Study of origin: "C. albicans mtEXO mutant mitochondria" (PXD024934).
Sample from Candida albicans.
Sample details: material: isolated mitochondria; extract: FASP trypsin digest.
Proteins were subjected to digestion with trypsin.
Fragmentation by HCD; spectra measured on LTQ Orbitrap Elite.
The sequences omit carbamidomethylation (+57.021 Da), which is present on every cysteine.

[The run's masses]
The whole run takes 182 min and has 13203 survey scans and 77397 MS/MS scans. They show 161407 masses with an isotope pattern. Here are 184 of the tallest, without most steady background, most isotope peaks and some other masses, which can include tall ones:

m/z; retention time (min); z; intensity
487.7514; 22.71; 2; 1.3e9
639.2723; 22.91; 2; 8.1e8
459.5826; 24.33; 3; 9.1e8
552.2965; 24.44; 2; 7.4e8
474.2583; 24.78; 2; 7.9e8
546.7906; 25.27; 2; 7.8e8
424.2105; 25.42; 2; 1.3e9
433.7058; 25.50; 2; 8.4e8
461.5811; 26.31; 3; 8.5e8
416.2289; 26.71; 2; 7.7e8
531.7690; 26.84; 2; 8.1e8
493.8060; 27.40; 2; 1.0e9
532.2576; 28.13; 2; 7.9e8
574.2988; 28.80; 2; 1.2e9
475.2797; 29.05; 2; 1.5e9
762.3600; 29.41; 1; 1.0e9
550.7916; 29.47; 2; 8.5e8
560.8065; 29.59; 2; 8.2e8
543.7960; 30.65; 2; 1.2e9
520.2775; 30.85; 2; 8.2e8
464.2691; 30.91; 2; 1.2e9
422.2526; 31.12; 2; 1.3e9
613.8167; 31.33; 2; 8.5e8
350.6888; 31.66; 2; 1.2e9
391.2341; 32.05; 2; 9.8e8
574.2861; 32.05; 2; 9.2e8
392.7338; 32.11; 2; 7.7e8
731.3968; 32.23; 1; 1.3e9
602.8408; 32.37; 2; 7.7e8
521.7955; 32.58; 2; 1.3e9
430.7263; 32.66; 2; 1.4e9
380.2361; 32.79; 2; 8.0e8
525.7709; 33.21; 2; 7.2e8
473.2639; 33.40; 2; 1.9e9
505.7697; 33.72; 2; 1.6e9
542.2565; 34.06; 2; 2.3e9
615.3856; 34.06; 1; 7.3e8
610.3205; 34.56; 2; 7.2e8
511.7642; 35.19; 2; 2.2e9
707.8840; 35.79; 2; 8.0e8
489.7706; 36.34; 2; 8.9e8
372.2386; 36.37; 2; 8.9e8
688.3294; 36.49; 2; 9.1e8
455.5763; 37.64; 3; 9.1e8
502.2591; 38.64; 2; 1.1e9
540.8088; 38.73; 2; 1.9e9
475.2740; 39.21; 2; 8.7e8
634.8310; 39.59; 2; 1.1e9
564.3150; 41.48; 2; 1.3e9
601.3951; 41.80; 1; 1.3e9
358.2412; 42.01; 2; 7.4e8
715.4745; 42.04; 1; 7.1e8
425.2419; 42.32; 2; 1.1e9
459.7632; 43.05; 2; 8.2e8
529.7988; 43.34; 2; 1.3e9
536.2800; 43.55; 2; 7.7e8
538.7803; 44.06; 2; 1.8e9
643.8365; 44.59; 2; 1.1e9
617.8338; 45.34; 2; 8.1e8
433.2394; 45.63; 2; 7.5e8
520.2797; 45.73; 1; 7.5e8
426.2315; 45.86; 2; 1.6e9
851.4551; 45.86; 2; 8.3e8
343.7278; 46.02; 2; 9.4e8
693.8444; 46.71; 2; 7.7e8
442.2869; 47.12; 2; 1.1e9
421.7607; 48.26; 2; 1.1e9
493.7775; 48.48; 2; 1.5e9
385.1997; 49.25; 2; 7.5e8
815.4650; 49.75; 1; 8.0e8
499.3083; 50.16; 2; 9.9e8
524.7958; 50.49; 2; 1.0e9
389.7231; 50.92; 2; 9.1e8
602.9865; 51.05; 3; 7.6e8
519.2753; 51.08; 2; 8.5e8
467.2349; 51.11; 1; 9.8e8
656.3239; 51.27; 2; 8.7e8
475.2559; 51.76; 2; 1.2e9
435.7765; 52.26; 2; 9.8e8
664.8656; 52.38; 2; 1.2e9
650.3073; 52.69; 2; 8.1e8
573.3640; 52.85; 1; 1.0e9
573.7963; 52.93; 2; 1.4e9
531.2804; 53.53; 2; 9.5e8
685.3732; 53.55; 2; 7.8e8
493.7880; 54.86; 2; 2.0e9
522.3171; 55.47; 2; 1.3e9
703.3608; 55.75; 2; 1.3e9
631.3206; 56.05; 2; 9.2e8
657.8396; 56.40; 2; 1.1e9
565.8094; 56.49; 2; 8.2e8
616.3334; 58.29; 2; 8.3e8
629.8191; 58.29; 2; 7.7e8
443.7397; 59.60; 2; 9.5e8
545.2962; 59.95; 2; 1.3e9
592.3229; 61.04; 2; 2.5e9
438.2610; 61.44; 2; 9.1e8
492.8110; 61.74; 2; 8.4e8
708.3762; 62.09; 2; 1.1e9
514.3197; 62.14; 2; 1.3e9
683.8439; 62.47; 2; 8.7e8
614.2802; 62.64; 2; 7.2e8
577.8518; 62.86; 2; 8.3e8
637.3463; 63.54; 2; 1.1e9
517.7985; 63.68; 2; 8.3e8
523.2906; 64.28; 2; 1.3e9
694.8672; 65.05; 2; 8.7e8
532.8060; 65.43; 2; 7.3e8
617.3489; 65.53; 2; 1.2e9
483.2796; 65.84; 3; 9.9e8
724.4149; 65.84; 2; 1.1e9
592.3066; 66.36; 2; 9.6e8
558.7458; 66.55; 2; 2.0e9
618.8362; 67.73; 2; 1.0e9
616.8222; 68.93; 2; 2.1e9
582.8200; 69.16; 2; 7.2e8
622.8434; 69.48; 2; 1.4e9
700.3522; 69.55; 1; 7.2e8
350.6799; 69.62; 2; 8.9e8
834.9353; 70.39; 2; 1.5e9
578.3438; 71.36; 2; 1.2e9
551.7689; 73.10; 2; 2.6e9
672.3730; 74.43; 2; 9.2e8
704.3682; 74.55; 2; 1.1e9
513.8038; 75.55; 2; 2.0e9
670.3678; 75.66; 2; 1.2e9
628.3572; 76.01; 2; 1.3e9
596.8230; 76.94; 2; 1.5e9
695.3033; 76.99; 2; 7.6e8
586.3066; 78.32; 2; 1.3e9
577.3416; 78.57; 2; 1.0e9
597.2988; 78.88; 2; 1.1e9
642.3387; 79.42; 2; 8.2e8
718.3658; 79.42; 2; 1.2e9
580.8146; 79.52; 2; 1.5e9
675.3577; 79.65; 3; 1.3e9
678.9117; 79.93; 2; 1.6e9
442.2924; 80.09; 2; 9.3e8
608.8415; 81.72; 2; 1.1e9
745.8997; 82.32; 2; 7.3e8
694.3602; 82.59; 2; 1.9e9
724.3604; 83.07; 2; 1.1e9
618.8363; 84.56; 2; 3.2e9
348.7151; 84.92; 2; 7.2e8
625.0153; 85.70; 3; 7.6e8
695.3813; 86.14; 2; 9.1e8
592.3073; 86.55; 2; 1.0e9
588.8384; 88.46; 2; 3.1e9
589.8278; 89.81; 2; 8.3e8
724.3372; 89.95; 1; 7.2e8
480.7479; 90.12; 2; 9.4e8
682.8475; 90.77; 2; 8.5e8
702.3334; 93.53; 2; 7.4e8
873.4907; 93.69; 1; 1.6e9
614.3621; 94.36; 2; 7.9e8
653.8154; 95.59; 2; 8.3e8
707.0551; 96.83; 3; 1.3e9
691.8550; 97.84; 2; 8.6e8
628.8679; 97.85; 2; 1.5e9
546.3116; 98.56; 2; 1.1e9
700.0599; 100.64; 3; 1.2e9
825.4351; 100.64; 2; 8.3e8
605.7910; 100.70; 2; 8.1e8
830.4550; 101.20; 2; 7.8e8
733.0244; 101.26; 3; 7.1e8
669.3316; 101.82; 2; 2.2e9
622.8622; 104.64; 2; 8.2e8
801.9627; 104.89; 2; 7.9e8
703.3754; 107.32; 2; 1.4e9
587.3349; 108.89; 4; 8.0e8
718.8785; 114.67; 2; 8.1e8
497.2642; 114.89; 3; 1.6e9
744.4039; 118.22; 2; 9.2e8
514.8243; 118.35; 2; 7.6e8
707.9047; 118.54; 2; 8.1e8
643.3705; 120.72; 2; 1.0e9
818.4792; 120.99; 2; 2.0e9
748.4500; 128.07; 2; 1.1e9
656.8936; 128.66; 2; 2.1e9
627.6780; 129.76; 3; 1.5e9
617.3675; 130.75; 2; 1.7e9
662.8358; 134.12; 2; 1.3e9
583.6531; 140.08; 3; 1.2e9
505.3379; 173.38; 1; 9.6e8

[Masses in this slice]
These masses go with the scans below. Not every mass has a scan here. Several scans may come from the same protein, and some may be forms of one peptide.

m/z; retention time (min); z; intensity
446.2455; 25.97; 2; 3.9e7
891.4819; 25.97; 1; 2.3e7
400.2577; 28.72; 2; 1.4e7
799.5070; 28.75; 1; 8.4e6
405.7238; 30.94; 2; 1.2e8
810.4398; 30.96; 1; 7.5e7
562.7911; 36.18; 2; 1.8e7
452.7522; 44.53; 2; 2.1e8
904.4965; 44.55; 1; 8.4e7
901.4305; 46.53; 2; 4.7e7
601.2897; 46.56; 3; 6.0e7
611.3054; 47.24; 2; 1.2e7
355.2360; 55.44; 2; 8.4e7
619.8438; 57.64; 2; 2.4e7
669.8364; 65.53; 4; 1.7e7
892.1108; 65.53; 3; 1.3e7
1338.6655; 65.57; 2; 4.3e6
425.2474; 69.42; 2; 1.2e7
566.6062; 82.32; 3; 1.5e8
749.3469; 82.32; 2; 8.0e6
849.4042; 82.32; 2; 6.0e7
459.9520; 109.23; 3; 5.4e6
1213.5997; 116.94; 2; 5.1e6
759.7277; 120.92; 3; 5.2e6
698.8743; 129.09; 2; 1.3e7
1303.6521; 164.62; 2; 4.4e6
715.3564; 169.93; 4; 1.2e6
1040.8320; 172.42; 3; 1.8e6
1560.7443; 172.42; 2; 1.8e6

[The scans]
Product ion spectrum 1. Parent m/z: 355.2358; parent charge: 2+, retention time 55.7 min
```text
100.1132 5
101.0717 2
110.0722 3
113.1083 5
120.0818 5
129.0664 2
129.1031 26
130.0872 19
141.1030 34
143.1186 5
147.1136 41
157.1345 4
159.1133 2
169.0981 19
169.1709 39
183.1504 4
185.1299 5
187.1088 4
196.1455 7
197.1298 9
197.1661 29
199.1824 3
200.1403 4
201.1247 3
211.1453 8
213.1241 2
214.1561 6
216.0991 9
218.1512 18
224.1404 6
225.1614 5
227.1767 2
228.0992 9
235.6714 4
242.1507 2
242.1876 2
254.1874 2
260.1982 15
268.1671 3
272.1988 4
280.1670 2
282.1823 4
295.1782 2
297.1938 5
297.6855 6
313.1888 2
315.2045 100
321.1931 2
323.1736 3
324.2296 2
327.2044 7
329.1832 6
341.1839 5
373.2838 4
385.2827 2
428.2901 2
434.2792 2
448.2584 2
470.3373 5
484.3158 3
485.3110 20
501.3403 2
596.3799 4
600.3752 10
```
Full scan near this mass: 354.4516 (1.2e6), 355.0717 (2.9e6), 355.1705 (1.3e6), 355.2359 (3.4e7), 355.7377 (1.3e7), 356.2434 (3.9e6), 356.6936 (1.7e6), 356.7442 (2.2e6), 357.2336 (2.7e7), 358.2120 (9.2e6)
Best hit: no peptide assigned

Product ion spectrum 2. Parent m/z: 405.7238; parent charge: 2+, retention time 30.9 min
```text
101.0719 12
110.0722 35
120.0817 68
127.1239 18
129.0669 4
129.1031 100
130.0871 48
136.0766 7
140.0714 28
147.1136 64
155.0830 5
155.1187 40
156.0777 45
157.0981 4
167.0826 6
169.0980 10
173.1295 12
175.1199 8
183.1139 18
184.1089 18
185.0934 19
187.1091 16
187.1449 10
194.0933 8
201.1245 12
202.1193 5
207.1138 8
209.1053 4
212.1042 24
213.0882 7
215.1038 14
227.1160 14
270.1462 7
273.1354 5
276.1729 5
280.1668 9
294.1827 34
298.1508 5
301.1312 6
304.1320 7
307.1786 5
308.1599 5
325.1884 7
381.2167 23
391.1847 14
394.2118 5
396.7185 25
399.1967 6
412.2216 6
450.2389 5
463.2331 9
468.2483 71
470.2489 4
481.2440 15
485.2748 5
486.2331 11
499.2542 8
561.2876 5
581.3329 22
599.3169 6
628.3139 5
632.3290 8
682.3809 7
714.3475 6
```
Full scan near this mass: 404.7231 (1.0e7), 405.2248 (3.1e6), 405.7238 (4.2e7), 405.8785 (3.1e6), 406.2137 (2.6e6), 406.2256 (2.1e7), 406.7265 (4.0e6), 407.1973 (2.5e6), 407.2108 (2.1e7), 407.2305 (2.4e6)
Best hit: QTISSFK 0.99
From: MICOS complex subunit MIC19 (CAALFM_C100450CA, A0A1D8PC73)
Explained peaks:
147.1136: y1
294.1827: y2
381.2167: y3
468.2483: y4
581.3329: y5
682.3809: y6
129.1031: y1-18
130.0871: y1-17
276.1729: y2-18
450.2389: y4-18
212.1042: b2-18
213.0882: b2-17
325.1884: b3-18
412.2216: b4-18
499.2542: b5-18
101.0719: a1
202.1193: a2
396.7185: prec-18^2
173.1295: int IS-28
183.1139: int IS-18
201.1245: int IS
120.0817: immonium F

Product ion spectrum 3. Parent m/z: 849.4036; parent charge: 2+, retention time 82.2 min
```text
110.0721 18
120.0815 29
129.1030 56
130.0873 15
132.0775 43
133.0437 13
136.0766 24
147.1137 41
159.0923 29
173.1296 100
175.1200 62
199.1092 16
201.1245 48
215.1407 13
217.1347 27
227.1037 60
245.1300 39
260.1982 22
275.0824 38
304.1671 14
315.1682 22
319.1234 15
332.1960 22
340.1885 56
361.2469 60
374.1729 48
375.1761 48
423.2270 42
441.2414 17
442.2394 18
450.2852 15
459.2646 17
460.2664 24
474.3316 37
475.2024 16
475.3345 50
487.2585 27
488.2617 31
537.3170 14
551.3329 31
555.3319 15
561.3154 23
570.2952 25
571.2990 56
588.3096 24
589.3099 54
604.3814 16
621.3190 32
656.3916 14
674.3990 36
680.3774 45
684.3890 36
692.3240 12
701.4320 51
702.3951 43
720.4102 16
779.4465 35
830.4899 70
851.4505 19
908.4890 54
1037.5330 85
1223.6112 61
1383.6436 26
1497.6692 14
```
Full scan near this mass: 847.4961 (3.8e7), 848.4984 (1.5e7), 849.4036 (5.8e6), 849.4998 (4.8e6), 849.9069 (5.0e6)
Best hit: SLNCWEEVETFKR 0.99
From: MICOS complex subunit MIC19 (CAALFM_C100450CA, A0A1D8PC73)
Explained peaks:
175.1200: y1
450.2852: y3
551.3329: y4
680.3774: y5
779.4465: y6
908.4890: y7
1037.5330: y8
1223.6112: y9
1383.6436: y10
692.3240: y10^2
201.1245: b2
315.1682: b3
475.2024: b4
173.1296: a2
120.0815: immonium F
133.0437: immonium C(cam)
159.0923: immonium W

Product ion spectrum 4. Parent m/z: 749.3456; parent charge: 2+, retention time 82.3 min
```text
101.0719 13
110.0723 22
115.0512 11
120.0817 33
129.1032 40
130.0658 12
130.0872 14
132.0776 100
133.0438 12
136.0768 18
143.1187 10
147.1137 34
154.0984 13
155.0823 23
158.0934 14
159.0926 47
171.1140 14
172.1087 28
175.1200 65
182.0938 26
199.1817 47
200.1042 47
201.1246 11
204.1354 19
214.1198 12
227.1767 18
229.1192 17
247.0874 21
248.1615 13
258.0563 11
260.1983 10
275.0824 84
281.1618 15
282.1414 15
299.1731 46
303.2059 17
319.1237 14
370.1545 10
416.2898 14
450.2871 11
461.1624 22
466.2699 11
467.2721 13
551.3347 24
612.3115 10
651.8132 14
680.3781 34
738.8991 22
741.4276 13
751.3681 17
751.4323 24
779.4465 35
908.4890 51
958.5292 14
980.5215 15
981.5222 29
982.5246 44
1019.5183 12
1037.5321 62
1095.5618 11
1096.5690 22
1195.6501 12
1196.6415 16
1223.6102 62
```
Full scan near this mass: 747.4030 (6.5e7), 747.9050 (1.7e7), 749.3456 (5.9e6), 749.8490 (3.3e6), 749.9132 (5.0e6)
Compared with scan 3, the neutral mass is about 200.12 Da lighter. The two peak together, so the shorter may have broken off the longer in the ion source. Shared peaks include scan 3's y1, y3, y4, y5, y6, y7, y8 and y9. Shifted by that mass: that scan's b4 to 275.0824 (b2 here).
Best hit: NCWEEVETFKR 0.99
From: MICOS complex subunit MIC19 (CAALFM_C100450CA, A0A1D8PC73)
Explained peaks:
175.1200: y1
450.2871: y3
551.3347: y4
680.3781: y5
779.4465: y6
908.4890: y7
1037.5321: y8
1223.6102: y9
612.3115: y9^2
275.0824: b2
461.1624: b3
158.0934: y1-17
1019.5183: y8-18
258.0563: b2-17
247.0874: a2
120.0817: immonium F
133.0438: immonium C(cam)
159.0926: immonium W

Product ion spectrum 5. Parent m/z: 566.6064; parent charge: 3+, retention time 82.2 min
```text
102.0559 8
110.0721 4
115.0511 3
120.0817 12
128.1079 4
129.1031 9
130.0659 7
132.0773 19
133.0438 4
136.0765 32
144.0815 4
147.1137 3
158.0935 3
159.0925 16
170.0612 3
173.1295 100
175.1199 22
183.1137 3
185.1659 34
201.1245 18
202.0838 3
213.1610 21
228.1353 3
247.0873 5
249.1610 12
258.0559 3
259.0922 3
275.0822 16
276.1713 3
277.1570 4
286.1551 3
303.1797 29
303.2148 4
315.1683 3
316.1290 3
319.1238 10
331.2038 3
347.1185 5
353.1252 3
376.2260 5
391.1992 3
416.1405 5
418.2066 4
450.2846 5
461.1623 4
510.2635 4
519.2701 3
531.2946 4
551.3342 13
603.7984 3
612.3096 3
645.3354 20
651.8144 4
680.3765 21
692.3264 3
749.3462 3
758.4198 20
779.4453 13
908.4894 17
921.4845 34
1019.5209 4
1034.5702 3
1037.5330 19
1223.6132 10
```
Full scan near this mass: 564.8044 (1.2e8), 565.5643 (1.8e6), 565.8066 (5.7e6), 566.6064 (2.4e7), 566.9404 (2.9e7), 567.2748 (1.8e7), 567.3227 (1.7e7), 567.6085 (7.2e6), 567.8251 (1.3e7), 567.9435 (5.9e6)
The same neutral mass as scan 3, at another charge and at about the same time. The peaks in common include scan 3's y3, y4, y5, y6, y7, y8, y9 and y10^2.
Best hit: SLNCWEEVETFKR 0.99
From: MICOS complex subunit MIC19 (CAALFM_C100450CA, A0A1D8PC73)
Explained peaks:
175.1199: y1
303.2148: y2
450.2846: y3
551.3342: y4
276.1713: y4^2
680.3765: y5
779.4453: y6
908.4894: y7
1037.5330: y8
519.2701: y8^2
1223.6132: y9
612.3096: y9^2
692.3264: y10^2
749.3462: y11^2
201.1245: b2
315.1683: b3
158.0935: y1-17
1019.5209: y8-18
510.2635: y8-18^2
603.7984: y9-17^2
183.1137: b2-18
173.1295: a2
228.1353: int LN
247.0873: int NC-28
259.0922: int EE
275.0822: int NC
316.1290: int WE
319.1238: int CW-28
347.1185: int CW
461.1623: int NCW
102.0559: immonium E
120.0817: immonium F
133.0438: immonium C(cam)
159.0925: immonium W
Probable second peptide in the scan: VLYLNLDQR [z=2] - b2 213.1610, y2 303.1797, b3 376.2260, y3 418.2066, y4 531.2946, y5 645.3354, y6 758.4198, y7 921.4845, y8 1034.5702

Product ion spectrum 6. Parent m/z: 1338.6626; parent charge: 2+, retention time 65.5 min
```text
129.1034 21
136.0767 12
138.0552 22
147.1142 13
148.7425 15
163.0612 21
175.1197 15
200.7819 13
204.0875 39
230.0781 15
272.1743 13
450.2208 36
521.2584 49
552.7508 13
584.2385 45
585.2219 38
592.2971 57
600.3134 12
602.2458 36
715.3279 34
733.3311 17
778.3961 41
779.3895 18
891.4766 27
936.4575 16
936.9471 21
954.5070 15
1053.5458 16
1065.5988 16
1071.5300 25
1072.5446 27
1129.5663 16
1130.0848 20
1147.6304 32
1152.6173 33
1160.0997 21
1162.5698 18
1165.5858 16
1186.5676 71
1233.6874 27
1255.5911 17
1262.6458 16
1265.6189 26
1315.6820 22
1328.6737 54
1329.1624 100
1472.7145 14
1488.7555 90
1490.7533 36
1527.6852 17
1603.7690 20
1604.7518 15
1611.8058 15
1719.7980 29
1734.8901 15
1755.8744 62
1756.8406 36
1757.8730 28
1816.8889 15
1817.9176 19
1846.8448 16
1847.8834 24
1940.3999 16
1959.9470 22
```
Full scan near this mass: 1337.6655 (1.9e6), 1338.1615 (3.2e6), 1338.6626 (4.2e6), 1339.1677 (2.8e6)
Best hit: EATDNAILKDDPEDQKLSVAATSDK picked at isotope +2 0.99
From: MICOS complex subunit MIC19 (CAALFM_C100450CA, A0A1D8PC73)
Explained peaks:
147.1142: y1
450.2208: y4
521.2584: y5
592.2971: y6
778.3961: y8
891.4766: y9
1147.6304: y11
1262.6458: y12
1488.7555: y14
1603.7690: y15
1072.5446: y20^2
1129.5663: y21^2
602.2458: b6
715.3279: b7
1071.5300: b10
1186.5676: b11
1527.6852: b14
129.1034: y1-18
584.2385: b6-18
585.2219: b6-17
1265.6189: b12-18
1255.5911: b24-18^2
1328.6737: prec-18^2
1329.1624: prec-17^2
230.0781: int DN

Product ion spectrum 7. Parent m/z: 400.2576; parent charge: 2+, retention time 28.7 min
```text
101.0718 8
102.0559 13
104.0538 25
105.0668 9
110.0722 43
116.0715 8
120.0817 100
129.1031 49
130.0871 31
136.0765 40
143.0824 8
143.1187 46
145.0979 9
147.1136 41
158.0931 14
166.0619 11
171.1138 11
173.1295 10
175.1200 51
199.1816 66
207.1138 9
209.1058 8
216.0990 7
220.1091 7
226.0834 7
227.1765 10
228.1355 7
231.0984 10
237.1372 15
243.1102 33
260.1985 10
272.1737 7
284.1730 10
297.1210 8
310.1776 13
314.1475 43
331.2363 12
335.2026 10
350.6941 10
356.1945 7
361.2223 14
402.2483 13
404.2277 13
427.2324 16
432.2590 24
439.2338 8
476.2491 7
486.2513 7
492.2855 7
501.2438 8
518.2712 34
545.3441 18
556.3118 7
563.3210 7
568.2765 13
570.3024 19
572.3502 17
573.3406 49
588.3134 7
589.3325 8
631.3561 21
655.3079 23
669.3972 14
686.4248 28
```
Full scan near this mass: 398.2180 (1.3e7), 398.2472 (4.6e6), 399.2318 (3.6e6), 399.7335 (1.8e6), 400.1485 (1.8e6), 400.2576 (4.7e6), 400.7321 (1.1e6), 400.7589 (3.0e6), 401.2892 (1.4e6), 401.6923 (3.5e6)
Best hit: IINQAIK 0.98
From: Cyclin-D1-binding protein 1-like N-terminal domain-containing protein (CAALFM_CR09660WA, A0A1D8PU13)
Explained peaks:
147.1136: y1
260.1985: y2
331.2363: y3
573.3406: y5
686.4248: y6
227.1765: b2
129.1031: y1-18
130.0871: y1-17
556.3118: y5-17
669.3972: y6-17
335.2026: y6-17^2
199.1816: a2
314.1475: int NQA
356.1945: int INQ
427.2324: int INQA
101.0718: immonium Q

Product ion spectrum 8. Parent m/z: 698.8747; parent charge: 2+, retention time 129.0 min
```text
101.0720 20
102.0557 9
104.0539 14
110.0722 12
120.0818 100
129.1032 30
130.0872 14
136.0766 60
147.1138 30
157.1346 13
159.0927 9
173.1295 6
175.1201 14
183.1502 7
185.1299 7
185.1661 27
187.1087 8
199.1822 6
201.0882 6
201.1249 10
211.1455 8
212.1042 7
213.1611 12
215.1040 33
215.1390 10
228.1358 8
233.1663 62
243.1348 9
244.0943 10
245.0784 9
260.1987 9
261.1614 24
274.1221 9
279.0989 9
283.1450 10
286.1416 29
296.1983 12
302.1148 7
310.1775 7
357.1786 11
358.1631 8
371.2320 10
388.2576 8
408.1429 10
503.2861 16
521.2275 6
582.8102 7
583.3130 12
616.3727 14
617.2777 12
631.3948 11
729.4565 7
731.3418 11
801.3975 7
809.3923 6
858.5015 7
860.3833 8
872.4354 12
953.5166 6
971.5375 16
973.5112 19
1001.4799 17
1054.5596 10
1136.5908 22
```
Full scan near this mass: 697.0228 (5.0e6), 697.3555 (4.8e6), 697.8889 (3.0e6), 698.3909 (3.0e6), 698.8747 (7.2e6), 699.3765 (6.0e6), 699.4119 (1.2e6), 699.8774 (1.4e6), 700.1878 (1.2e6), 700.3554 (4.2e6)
Best hit: IFYDEIIDQIK 0.99
From: Cyclin-D1-binding protein 1-like N-terminal domain-containing protein (CAALFM_CR09660WA, A0A1D8PU13)
Explained peaks:
147.1138: y1
260.1987: y2
388.2576: y3
503.2861: y4
616.3727: y5
729.4565: y6
858.5015: y7
1136.5908: y9
261.1614: b2
129.1032: y1-18
130.0872: y1-17
371.2320: y3-17
233.1663: a2
215.1390: int EI-28
243.1348: int EI
244.0943: int DQ
245.0784: int DE
279.0989: int YD
357.1786: int IDQ
358.1631: int DEI
408.1429: int YDE
521.2275: int YDEI
101.0720: immonium Q
102.0557: immonium E
120.0818: immonium F
136.0766: immonium Y

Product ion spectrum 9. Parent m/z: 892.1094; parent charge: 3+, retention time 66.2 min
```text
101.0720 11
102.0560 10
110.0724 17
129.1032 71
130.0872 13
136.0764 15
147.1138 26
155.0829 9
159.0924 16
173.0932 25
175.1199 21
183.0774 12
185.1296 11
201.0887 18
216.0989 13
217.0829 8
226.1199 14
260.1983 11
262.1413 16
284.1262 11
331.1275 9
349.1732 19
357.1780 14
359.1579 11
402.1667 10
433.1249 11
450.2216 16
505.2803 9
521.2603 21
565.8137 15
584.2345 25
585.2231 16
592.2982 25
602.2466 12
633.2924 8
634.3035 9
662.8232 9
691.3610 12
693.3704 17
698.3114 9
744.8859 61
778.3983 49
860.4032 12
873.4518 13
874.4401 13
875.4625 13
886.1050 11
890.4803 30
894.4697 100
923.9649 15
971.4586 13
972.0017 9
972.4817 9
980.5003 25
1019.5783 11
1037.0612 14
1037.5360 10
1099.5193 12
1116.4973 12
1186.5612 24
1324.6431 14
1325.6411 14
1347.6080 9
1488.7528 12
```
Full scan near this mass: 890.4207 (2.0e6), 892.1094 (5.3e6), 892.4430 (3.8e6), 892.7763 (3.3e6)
Best hit: EATDNAILKDDPEDQKLSVAATSDK 0.99
From: MICOS complex subunit MIC19 (CAALFM_C100450CA, A0A1D8PC73)
Explained peaks:
147.1138: y1
262.1413: y2
349.1732: y3
450.2216: y4
521.2603: y5
592.2982: y6
691.3610: y7
778.3983: y8
1019.5783: y10
1488.7528: y14
744.8859: y14^2
923.9649: y17^2
980.5003: y18^2
201.0887: b2
602.2466: b6
1186.5612: b11
129.1032: y1-18
130.0872: y1-17
565.8137: y11-17^2
183.0774: b2-18
284.1262: b3-18
584.2345: b6-18
585.2231: b6-17
698.3114: b7-17
102.0560: a1
173.0932: a2
886.1050: prec-18^3
185.1296: int AI
217.0829: int TD
331.1275: int TDN
359.1579: int KDD
402.1667: int ATDN
101.0720: immonium Q

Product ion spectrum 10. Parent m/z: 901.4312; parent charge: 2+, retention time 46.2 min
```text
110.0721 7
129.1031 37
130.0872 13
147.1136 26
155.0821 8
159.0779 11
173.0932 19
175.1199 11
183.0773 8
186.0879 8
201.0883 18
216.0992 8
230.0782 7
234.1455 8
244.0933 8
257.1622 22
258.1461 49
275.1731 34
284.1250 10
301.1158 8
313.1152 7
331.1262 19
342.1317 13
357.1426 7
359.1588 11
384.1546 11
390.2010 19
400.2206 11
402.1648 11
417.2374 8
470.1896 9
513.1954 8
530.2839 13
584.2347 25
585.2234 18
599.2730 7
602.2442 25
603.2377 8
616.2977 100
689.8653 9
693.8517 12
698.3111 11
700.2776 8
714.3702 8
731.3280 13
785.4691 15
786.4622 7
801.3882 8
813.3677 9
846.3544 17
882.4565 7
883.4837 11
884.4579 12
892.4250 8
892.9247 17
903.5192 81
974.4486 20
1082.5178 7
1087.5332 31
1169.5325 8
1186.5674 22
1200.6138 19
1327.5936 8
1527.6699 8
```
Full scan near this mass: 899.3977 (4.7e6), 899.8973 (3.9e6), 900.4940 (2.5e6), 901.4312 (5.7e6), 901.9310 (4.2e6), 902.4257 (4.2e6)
Compared with scan 9, this peptide measures about 872.46 Da lighter. Recurring here: that scan's b2, b6, b11 and y1. Shifted by that mass: scan 9's y14 to 616.2977 (y5 here).
Best hit: EATDNAILKDDPEDQK 0.99
From: MICOS complex subunit MIC19 (CAALFM_C100450CA, A0A1D8PC73)
Explained peaks:
147.1136: y1
275.1731: y2
390.2010: y3
616.2977: y5
731.3280: y6
846.3544: y7
974.4486: y8
1087.5332: y9
1200.6138: y10
801.3882: y14^2
201.0883: b2
602.2442: b6
1186.5674: b11
129.1031: y1-18
130.0872: y1-17
257.1622: y2-18
258.1461: y2-17
599.2730: y5-17
183.0773: b2-18
284.1250: b3-18
513.1954: b5-18
584.2347: b6-18
585.2234: b6-17
1169.5325: b11-17
173.0932: a2
892.4250: prec-18^2
892.9247: prec-17^2
186.0879: int NA
216.0992: int DQ-28
230.0782: int DN
244.0933: int DQ
301.1158: int DNA
313.1152: int TDN-18
331.1262: int TDN
342.1317: int DPE
359.1588: int KDD
402.1648: int ATDN
470.1896: int PEDQ

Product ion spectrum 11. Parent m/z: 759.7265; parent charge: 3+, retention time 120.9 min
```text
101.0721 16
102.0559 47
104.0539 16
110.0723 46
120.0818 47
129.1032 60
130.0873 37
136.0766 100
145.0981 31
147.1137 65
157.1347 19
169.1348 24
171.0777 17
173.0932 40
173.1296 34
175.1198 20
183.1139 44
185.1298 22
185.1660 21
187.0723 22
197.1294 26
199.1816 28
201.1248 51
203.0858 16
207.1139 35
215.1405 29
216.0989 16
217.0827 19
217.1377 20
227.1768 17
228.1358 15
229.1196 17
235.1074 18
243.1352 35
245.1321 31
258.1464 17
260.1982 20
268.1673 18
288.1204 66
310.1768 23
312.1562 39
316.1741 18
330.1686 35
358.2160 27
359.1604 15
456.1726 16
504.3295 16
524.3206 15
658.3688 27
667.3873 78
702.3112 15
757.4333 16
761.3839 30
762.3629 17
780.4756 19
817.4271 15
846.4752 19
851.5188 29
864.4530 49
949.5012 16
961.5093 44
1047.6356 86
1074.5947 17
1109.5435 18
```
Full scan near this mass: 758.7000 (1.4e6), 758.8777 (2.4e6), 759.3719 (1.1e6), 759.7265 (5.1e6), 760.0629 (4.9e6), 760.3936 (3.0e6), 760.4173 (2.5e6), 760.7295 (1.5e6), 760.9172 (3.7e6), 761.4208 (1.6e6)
Best hit: LSELAMIIYNHQPLTNYEK 0.60; other 0.40
From: Cyclin-D1-binding protein 1-like N-terminal domain-containing protein (CAALFM_CR09660WA, A0A1D8PU13), if the peptide is right
Explained peaks:
147.1137: y1
864.4530: y7
201.1248: b2
330.1686: b3
129.1032: y1-18
130.0873: y1-17
258.1464: y2-18
183.1139: b2-18
312.1562: b3-18
173.1296: a2
358.2160: int MII
101.0721: immonium Q
102.0559: immonium E
104.0539: immonium M
110.0723: immonium H
136.0766: immonium Y

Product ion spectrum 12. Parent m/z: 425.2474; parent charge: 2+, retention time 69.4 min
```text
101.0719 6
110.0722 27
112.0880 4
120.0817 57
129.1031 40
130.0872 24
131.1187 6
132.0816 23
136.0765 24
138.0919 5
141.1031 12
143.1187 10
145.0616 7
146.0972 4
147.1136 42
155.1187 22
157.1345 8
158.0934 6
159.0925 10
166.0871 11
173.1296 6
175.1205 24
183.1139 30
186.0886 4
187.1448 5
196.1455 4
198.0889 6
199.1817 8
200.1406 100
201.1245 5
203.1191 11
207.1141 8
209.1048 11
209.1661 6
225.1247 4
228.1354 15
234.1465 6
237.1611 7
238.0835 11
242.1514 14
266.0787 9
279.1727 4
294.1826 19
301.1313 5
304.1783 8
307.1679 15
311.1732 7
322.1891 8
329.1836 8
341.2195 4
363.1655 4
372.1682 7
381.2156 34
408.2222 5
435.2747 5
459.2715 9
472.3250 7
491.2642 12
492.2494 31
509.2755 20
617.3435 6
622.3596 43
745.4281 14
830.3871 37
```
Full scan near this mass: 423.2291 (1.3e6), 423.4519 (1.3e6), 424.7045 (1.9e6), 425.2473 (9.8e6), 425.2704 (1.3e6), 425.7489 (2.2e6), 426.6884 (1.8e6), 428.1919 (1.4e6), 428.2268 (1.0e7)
Best hit: NLLQSFK 0.99
From: Cyclin-D1-binding protein 1-like N-terminal domain-containing protein (CAALFM_CR09660WA, A0A1D8PU13)
Explained peaks:
147.1136: y1
294.1826: y2
381.2156: y3
509.2755: y4
622.3596: y5
228.1354: b2
341.2195: b3
129.1031: y1-18
130.0872: y1-17
491.2642: y4-18
492.2494: y4-17
200.1406: a2
242.1514: int LQ
311.1732: int LQS-18
329.1836: int LQS
363.1655: int QSF
101.0719: immonium Q
120.0817: immonium F

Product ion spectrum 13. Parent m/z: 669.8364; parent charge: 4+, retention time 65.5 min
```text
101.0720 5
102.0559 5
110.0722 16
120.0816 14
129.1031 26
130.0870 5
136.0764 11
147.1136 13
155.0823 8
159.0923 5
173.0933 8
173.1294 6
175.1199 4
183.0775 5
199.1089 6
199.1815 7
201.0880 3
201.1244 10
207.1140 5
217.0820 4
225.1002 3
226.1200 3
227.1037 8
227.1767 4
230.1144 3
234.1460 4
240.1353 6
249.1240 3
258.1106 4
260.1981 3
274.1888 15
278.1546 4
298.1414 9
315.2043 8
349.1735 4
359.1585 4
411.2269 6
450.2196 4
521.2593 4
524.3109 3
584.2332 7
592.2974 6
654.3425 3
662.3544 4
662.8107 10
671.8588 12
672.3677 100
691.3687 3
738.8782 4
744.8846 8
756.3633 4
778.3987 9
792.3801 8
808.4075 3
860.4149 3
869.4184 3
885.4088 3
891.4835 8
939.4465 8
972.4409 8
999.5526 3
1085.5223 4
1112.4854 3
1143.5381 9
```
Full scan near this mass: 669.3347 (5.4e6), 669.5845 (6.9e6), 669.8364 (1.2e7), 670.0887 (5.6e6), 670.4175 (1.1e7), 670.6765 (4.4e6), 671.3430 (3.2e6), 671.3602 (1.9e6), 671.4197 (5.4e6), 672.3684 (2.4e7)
Best hit: EATDNAILKDDPEDQKLSVAATSDK picked at isotope +2 0.90
From: MICOS complex subunit MIC19 (CAALFM_C100450CA, A0A1D8PC73)
Explained peaks:
147.1136: y1
349.1735: y3
450.2196: y4
521.2593: y5
592.2974: y6
691.3687: y7
778.3987: y8
891.4835: y9
744.8846: y14^2
201.0880: b2
129.1031: y1-18
130.0870: y1-17
183.0775: b2-18
584.2332: b6-18
102.0559: a1
173.0933: a2
101.0720: immonium Q

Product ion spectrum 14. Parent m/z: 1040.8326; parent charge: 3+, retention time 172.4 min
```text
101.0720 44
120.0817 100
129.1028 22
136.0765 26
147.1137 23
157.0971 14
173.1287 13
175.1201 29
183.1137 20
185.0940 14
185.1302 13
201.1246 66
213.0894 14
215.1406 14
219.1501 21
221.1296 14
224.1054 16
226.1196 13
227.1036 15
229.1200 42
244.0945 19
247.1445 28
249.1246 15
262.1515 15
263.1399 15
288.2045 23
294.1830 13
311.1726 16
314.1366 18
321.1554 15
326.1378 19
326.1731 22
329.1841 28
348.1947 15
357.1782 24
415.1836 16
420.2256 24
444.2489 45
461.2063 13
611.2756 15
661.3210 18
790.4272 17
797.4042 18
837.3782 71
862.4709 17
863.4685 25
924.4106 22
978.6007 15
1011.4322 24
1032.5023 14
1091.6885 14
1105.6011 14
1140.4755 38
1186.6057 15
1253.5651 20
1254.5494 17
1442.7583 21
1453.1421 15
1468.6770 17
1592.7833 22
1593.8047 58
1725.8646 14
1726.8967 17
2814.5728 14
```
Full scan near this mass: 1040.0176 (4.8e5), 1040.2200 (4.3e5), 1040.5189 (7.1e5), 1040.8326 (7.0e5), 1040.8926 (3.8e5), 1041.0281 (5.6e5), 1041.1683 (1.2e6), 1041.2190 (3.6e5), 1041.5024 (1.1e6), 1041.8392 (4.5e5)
Best hit: VFTPDTPIDFSATFLSQLESSPESDFSR 0.90
From: MICOS complex subunit MIC19 (CAALFM_C100450CA, A0A1D8PC73)
Explained peaks:
175.1201: y1
262.1515: y2
611.2756: y5
837.3782: y7
924.4106: y8
1011.4322: y9
1140.4755: y10
1253.5651: y11
1468.6770: y13
247.1445: b2
348.1947: b3
661.3210: b6
219.1501: a2
311.1726: int LSQ-18
314.1366: int TPD
326.1731: int PID
329.1841: int LSQ
415.1836: int TPDT
461.2063: int FTPD
101.0720: immonium Q
120.0817: immonium F

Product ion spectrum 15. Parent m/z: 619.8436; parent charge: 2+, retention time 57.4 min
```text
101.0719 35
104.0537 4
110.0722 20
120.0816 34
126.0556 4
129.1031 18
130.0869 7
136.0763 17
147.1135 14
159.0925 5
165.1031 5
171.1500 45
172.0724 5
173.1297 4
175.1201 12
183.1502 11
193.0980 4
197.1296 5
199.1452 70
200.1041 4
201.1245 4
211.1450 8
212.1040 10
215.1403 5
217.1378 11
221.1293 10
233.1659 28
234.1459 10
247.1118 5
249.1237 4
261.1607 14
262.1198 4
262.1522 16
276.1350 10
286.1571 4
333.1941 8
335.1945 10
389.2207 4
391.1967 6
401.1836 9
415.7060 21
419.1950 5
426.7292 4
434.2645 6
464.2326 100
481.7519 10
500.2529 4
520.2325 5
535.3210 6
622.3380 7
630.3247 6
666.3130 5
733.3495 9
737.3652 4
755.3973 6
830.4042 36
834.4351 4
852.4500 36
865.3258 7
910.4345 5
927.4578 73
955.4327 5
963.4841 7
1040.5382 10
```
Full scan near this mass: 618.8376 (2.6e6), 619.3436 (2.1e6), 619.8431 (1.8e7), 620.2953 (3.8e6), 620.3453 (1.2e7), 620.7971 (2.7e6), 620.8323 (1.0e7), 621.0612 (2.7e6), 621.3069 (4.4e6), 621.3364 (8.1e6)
Best hit: VVIPPNVEESR 0.99
From: MICOS complex subunit MIC19 (CAALFM_C100450CA, A0A1D8PC73)
Explained peaks:
175.1201: y1
262.1522: y2
391.1967: y3
733.3495: y6
830.4042: y7
415.7060: y7^2
927.4578: y8
464.2326: y8^2
1040.5382: y9
199.1452: b2
910.4345: y8-17
171.1500: a2
183.1502: int IP-28
211.1450: int IP
212.1040: int PN
666.3130: int PPNVEE

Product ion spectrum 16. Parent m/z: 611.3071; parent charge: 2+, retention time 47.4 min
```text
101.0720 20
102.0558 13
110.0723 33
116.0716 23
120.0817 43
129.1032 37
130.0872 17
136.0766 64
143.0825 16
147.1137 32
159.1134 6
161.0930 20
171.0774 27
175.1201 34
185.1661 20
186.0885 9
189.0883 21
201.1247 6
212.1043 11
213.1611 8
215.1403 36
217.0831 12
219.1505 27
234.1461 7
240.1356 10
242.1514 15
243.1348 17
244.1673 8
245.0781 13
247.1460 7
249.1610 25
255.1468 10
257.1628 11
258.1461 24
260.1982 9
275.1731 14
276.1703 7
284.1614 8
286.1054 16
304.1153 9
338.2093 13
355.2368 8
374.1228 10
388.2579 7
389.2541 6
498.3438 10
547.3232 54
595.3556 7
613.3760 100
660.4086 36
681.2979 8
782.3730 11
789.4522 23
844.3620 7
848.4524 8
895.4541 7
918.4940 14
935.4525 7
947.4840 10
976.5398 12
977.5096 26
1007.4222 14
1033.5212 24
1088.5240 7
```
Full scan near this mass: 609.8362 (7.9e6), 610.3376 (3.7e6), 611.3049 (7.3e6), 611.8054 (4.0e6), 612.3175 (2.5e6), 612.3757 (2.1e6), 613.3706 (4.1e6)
Best hit: STDEEIGTITR 0.99
From: NAD(P)-binding domain-containing protein (CAALFM_CR00090CA, A0A1D8PRL3)
Explained peaks:
175.1201: y1
276.1703: y2
389.2541: y3
547.3232: y5
660.4086: y6
789.4522: y7
918.4940: y8
1033.5212: y9
189.0883: b2
304.1153: b3
171.0774: b2-18
286.1054: b3-18
161.0930: a2
374.1228: int DEE
102.0558: immonium E

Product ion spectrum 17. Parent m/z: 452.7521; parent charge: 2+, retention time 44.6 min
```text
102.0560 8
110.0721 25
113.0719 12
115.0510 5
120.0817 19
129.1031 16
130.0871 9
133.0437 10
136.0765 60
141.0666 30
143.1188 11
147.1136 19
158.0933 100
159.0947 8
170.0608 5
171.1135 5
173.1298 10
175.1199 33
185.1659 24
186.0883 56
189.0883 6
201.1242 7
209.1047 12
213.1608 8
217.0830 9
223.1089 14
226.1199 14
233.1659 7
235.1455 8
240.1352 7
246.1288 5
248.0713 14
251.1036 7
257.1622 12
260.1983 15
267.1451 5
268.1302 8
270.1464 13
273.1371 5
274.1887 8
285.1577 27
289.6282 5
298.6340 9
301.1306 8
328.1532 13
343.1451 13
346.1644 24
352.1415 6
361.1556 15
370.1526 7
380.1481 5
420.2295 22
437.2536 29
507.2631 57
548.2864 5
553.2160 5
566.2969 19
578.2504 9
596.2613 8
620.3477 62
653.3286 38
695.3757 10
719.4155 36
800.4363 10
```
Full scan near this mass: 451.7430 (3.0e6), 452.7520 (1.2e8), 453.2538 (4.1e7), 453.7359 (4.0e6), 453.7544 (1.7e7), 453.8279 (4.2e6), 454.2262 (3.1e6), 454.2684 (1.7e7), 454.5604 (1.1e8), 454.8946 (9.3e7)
Best hit: NAVISCLK 0.99
From: MICOS complex subunit MIC19 (CAALFM_C100450CA, A0A1D8PC73)
Explained peaks:
147.1136: y1
260.1983: y2
420.2295: y3
507.2631: y4
620.3477: y5
719.4155: y6
186.0883: b2
285.1577: b3
129.1031: y1-18
130.0871: y1-17
267.1451: b3-18
268.1302: b3-17
158.0933: a2
257.1622: a3
343.1451: int ISC-18
361.1556: int ISC
133.0437: immonium C(cam)
159.0947: a2 iso1

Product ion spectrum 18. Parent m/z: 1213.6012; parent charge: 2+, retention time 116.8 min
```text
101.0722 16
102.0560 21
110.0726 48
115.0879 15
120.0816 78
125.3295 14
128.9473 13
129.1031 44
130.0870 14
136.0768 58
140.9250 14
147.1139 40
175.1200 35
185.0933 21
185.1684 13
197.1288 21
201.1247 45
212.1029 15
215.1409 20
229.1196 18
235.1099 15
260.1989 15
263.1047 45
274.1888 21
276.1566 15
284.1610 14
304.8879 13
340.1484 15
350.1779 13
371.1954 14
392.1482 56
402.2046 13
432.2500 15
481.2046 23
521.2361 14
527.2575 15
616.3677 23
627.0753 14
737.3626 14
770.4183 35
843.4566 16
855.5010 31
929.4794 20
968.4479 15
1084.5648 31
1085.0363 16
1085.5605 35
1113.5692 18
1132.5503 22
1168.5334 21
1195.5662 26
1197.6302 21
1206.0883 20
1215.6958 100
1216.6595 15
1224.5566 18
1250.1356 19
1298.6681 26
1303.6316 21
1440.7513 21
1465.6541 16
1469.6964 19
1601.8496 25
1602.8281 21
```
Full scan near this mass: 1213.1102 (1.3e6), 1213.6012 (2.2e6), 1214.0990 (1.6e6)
Best hit: FDEIN(deam)GFTTTTIDNPQQELIK picked at isotope +1 0.65; FDEINGFTTTTIDN(deam)PQQELIK picked at isotope +1 0.15; other 0.20
From: Cyclin-D1-binding protein 1-like N-terminal domain-containing protein (CAALFM_CR09660WA, A0A1D8PU13)
Explained peaks under the best match:
147.1139: y1
260.1989: y2
855.5010: y7
1084.5648: y9
1601.8496: y14
263.1047: b2
392.1482: b3
129.1031: y1-18
130.0870: y1-17
235.1099: a2
371.1954: int QEL
101.0722: immonium Q
102.0560: immonium E
120.0816: immonium F
1085.5605: y9 iso1

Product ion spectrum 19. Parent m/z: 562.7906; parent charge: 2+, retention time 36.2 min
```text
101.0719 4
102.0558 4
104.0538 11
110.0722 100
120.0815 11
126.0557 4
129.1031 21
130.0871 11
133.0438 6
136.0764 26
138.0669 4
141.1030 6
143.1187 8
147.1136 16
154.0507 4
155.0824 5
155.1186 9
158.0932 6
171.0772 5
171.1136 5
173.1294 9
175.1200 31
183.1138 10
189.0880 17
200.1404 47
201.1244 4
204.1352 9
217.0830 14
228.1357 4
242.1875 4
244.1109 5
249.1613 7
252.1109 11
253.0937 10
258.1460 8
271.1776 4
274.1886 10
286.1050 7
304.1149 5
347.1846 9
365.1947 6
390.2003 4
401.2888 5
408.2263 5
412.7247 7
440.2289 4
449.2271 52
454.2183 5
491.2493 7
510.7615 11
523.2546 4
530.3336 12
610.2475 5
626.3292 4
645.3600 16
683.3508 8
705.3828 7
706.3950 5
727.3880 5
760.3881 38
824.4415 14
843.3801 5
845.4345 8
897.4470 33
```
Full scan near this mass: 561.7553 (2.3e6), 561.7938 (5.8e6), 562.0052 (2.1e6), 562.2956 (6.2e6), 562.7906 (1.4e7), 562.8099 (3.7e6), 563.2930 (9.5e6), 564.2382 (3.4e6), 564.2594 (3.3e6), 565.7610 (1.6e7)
Best hit: NIHDDEIIR 0.99
From: Cyclin-D1-binding protein 1-like N-terminal domain-containing protein (CAALFM_CR09660WA, A0A1D8PU13)
Explained peaks:
175.1200: y1
401.2888: y3
530.3336: y4
645.3600: y5
760.3881: y6
897.4470: y7
449.2271: y7^2
228.1357: b2
365.1947: b3
158.0932: y1-17
271.1776: y2-17
347.1846: b3-18
200.1404: a2
253.0937: int HD
102.0558: immonium E
110.0722: immonium H
Probable second peptide in the scan: SESITITNEK [z=2] - y1 147.1136, b2 217.0830, b3 304.1149, y3 390.2003, y4 491.2493, y6 705.3828

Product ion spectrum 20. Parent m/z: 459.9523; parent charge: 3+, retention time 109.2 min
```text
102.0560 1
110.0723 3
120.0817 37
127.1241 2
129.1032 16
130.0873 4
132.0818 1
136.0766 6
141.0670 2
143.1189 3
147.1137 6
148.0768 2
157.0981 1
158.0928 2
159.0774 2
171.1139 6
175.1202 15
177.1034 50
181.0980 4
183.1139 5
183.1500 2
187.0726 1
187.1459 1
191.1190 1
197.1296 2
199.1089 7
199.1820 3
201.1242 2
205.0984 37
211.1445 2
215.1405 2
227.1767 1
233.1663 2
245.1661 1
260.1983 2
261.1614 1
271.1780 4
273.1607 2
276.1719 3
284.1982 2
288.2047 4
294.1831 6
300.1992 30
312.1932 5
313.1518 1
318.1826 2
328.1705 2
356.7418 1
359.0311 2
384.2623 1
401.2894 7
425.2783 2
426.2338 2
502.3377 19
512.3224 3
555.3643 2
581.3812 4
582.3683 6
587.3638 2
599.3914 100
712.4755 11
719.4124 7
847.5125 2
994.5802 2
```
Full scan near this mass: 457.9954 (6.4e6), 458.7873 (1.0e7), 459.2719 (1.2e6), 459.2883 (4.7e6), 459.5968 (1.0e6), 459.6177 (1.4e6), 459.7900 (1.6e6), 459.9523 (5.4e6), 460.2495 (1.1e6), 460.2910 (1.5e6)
Best hit: VGIIFKPTNLFK picked at isotope +1 0.95
From: Cyclin-D1-binding protein 1-like N-terminal domain-containing protein (CAALFM_CR09660WA, A0A1D8PU13)
Explained peaks:
147.1137: y1
294.1831: y2
261.1614: y4^2
719.4124: y6
847.5125: y7
994.5802: y8
157.0981: b2
130.0873: y1-17
276.1719: y2-18
512.3224: b5-18
129.1032: a2
120.0817: immonium F

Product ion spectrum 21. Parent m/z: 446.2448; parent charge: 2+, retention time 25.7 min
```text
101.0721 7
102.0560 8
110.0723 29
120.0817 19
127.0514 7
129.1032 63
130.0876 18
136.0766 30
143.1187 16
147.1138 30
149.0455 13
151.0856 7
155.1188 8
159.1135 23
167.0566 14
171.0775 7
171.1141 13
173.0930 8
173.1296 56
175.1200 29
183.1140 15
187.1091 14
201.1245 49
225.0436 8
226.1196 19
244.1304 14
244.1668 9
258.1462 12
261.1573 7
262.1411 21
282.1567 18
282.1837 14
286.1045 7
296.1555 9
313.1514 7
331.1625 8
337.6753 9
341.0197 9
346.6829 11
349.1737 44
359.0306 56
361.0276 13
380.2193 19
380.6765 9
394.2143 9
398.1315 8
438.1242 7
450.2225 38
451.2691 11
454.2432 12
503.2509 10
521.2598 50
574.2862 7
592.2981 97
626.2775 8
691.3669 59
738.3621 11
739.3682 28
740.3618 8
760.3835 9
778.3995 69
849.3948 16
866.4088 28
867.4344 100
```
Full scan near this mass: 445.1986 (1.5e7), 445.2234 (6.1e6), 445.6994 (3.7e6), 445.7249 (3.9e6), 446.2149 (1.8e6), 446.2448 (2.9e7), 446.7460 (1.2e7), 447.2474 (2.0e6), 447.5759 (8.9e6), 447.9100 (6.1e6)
Against scan 9, the neutral mass is about 1782.83 Da lighter. The peaks in common include scan 9's y1, y2, y3, y4, y5, y6, y7 and y8.
Best hit: LSVAATSDK 0.99
From: MICOS complex subunit MIC19 (CAALFM_C100450CA, A0A1D8PC73)
Explained peaks:
147.1138: y1
262.1411: y2
349.1737: y3
450.2225: y4
521.2598: y5
592.2981: y6
691.3669: y7
778.3995: y8
201.1245: b2
129.1032: y1-18
130.0876: y1-17
244.1304: y2-18
331.1625: y3-18
503.2509: y5-18
574.2862: y6-18
337.6753: y7-17^2
760.3835: y8-18
183.1140: b2-18
282.1837: b3-18
173.1296: a2
143.1187: int VA-28
159.1135: int SV-28
171.1141: int VA
173.0930: int AT
187.1091: int SV
258.1462: int SVA

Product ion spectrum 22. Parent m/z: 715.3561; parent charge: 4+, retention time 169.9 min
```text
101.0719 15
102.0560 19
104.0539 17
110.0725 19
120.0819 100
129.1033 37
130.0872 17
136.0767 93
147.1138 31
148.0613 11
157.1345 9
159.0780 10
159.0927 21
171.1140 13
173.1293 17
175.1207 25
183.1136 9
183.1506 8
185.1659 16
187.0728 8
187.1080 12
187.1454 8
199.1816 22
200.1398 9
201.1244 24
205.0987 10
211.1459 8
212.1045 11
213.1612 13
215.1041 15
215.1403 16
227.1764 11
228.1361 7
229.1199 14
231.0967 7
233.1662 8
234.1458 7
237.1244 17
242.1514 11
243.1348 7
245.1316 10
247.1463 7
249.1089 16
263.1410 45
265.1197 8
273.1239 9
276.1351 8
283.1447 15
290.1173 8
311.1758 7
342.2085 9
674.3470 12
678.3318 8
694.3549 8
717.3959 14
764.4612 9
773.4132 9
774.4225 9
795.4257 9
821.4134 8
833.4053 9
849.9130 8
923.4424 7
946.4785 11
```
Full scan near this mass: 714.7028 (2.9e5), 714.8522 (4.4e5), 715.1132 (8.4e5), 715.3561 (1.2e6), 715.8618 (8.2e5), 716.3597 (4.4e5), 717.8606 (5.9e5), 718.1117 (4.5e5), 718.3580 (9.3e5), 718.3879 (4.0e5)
Best hit: no peptide assigned

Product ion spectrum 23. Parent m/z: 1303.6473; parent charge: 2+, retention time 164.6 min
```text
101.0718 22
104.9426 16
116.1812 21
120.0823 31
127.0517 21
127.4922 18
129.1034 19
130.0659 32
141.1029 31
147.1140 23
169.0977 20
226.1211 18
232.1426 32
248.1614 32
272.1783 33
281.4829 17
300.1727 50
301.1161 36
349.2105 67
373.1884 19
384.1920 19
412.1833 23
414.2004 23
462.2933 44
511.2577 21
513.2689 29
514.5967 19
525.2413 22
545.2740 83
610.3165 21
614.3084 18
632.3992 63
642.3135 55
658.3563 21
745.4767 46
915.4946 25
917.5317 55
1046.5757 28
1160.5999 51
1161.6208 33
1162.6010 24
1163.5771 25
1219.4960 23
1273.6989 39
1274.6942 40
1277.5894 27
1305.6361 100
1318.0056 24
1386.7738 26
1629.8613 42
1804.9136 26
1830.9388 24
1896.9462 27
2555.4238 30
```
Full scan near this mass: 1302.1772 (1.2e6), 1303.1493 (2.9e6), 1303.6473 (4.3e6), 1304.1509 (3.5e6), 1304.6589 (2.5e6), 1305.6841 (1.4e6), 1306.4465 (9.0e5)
Best hit: IWSNCDSLDQLLNEGDLGLLTTK picked at isotope +1 0.90; IWSN(deam)CDSLDQLLNEGDLGLLTTK 0.10
The 1 Da shift has two readings: isotope or deamidation.
From: Cyclin-D1-binding protein 1-like N-terminal domain-containing protein (CAALFM_CR09660WA, A0A1D8PU13)
Explained peaks under the best match:
147.1140: y1
248.1614: y2
349.2105: y3
462.2933: y4
632.3992: y6
745.4767: y7
917.5317: y9
1046.5757: y10
1160.5999: y11
1273.6989: y12
1386.7738: y13
1629.8613: y15
915.4946: y17^2
300.1727: b2
1219.4960: b10
129.1034: y1-18
272.1783: a2
301.1161: int NEG
414.2004: int LNEG
101.0718: immonium Q
1274.6942: y12 iso1

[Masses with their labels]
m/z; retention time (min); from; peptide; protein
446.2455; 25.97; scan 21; LSVAATSDK; MICOS complex subunit MIC19 (A0A1D8PC73)
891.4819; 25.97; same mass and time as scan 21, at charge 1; LSVAATSDK; MICOS complex subunit MIC19 (A0A1D8PC73)
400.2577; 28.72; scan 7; IINQAIK; Cyclin-D1-binding protein 1-like N-terminal domain-containing protein (A0A1D8PU13)
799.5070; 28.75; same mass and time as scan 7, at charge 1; IINQAIK; Cyclin-D1-binding protein 1-like N-terminal domain-containing protein (A0A1D8PU13)
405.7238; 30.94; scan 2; QTISSFK; MICOS complex subunit MIC19 (A0A1D8PC73)
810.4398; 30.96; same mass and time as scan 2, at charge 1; QTISSFK; MICOS complex subunit MIC19 (A0A1D8PC73)
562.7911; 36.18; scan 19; NIHDDEIIR; Cyclin-D1-binding protein 1-like N-terminal domain-containing protein (A0A1D8PU13)
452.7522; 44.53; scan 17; NAVISCLK; MICOS complex subunit MIC19 (A0A1D8PC73)
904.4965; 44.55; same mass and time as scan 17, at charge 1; NAVISCLK; MICOS complex subunit MIC19 (A0A1D8PC73)
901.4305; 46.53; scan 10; EATDNAILKDDPEDQK; MICOS complex subunit MIC19 (A0A1D8PC73)
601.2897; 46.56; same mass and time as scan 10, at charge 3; EATDNAILKDDPEDQK; MICOS complex subunit MIC19 (A0A1D8PC73)
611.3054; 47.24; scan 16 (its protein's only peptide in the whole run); STDEEIGTITR; NAD(P)-binding domain-containing protein (A0A1D8PRL3) (rests on one peptide)
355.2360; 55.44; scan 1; no label; -
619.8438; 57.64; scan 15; VVIPPNVEESR; MICOS complex subunit MIC19 (A0A1D8PC73)
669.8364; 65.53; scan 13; EATDNAILKDDPEDQKLSVAATSDK picked at isotope +2; MICOS complex subunit MIC19 (A0A1D8PC73)
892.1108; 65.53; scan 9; EATDNAILKDDPEDQKLSVAATSDK; MICOS complex subunit MIC19 (A0A1D8PC73)
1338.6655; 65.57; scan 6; EATDNAILKDDPEDQKLSVAATSDK picked at isotope +2; MICOS complex subunit MIC19 (A0A1D8PC73)
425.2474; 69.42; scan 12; NLLQSFK; Cyclin-D1-binding protein 1-like N-terminal domain-containing protein (A0A1D8PU13)
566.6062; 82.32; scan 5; SLNCWEEVETFKR; MICOS complex subunit MIC19 (A0A1D8PC73)
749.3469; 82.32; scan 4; NCWEEVETFKR; MICOS complex subunit MIC19 (A0A1D8PC73)
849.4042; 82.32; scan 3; SLNCWEEVETFKR; MICOS complex subunit MIC19 (A0A1D8PC73)
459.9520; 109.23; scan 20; VGIIFKPTNLFK picked at isotope +1; Cyclin-D1-binding protein 1-like N-terminal domain-containing protein (A0A1D8PU13)
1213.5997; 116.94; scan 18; FDEIN(deam)GFTTTTIDNPQQELIK picked at isotope +1 (uncertain); Cyclin-D1-binding protein 1-like N-terminal domain-containing protein (A0A1D8PU13)
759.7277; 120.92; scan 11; LSELAMIIYNHQPLTNYEK (uncertain); Cyclin-D1-binding protein 1-like N-terminal domain-containing protein (A0A1D8PU13), if the peptide is right
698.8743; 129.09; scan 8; IFYDEIIDQIK; Cyclin-D1-binding protein 1-like N-terminal domain-containing protein (A0A1D8PU13)
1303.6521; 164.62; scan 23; IWSNCDSLDQLLNEGDLGLLTTK picked at isotope +1; Cyclin-D1-binding protein 1-like N-terminal domain-containing protein (A0A1D8PU13)
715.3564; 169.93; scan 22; no label; -
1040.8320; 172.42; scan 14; VFTPDTPIDFSATFLSQLESSPESDFSR; MICOS complex subunit MIC19 (A0A1D8PC73)
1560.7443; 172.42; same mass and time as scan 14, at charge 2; VFTPDTPIDFSATFLSQLESSPESDFSR; MICOS complex subunit MIC19 (A0A1D8PC73)

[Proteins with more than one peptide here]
- Scans 2, 3, 4, 5, 6, 9, 10, 13, 14, 15, 17 and 21: 9 peptides of MICOS complex subunit MIC19 (CAALFM_C100450CA, A0A1D8PC73). These scans cover residues 12-39, 61-92, 109-127 and 133-145 of its 150 residues.
- Scans 7, 8, 12, 18, 19, 20 and 23: 7 peptides of Cyclin-D1-binding protein 1-like N-terminal domain-containing protein (CAALFM_CR09660WA, A0A1D8PU13). These scans cover residues 14-20, 35-55, 67-78, 129-139, 187-209, 339-347 and 352-358 of its 391 residues. Scan 11 may belong here too.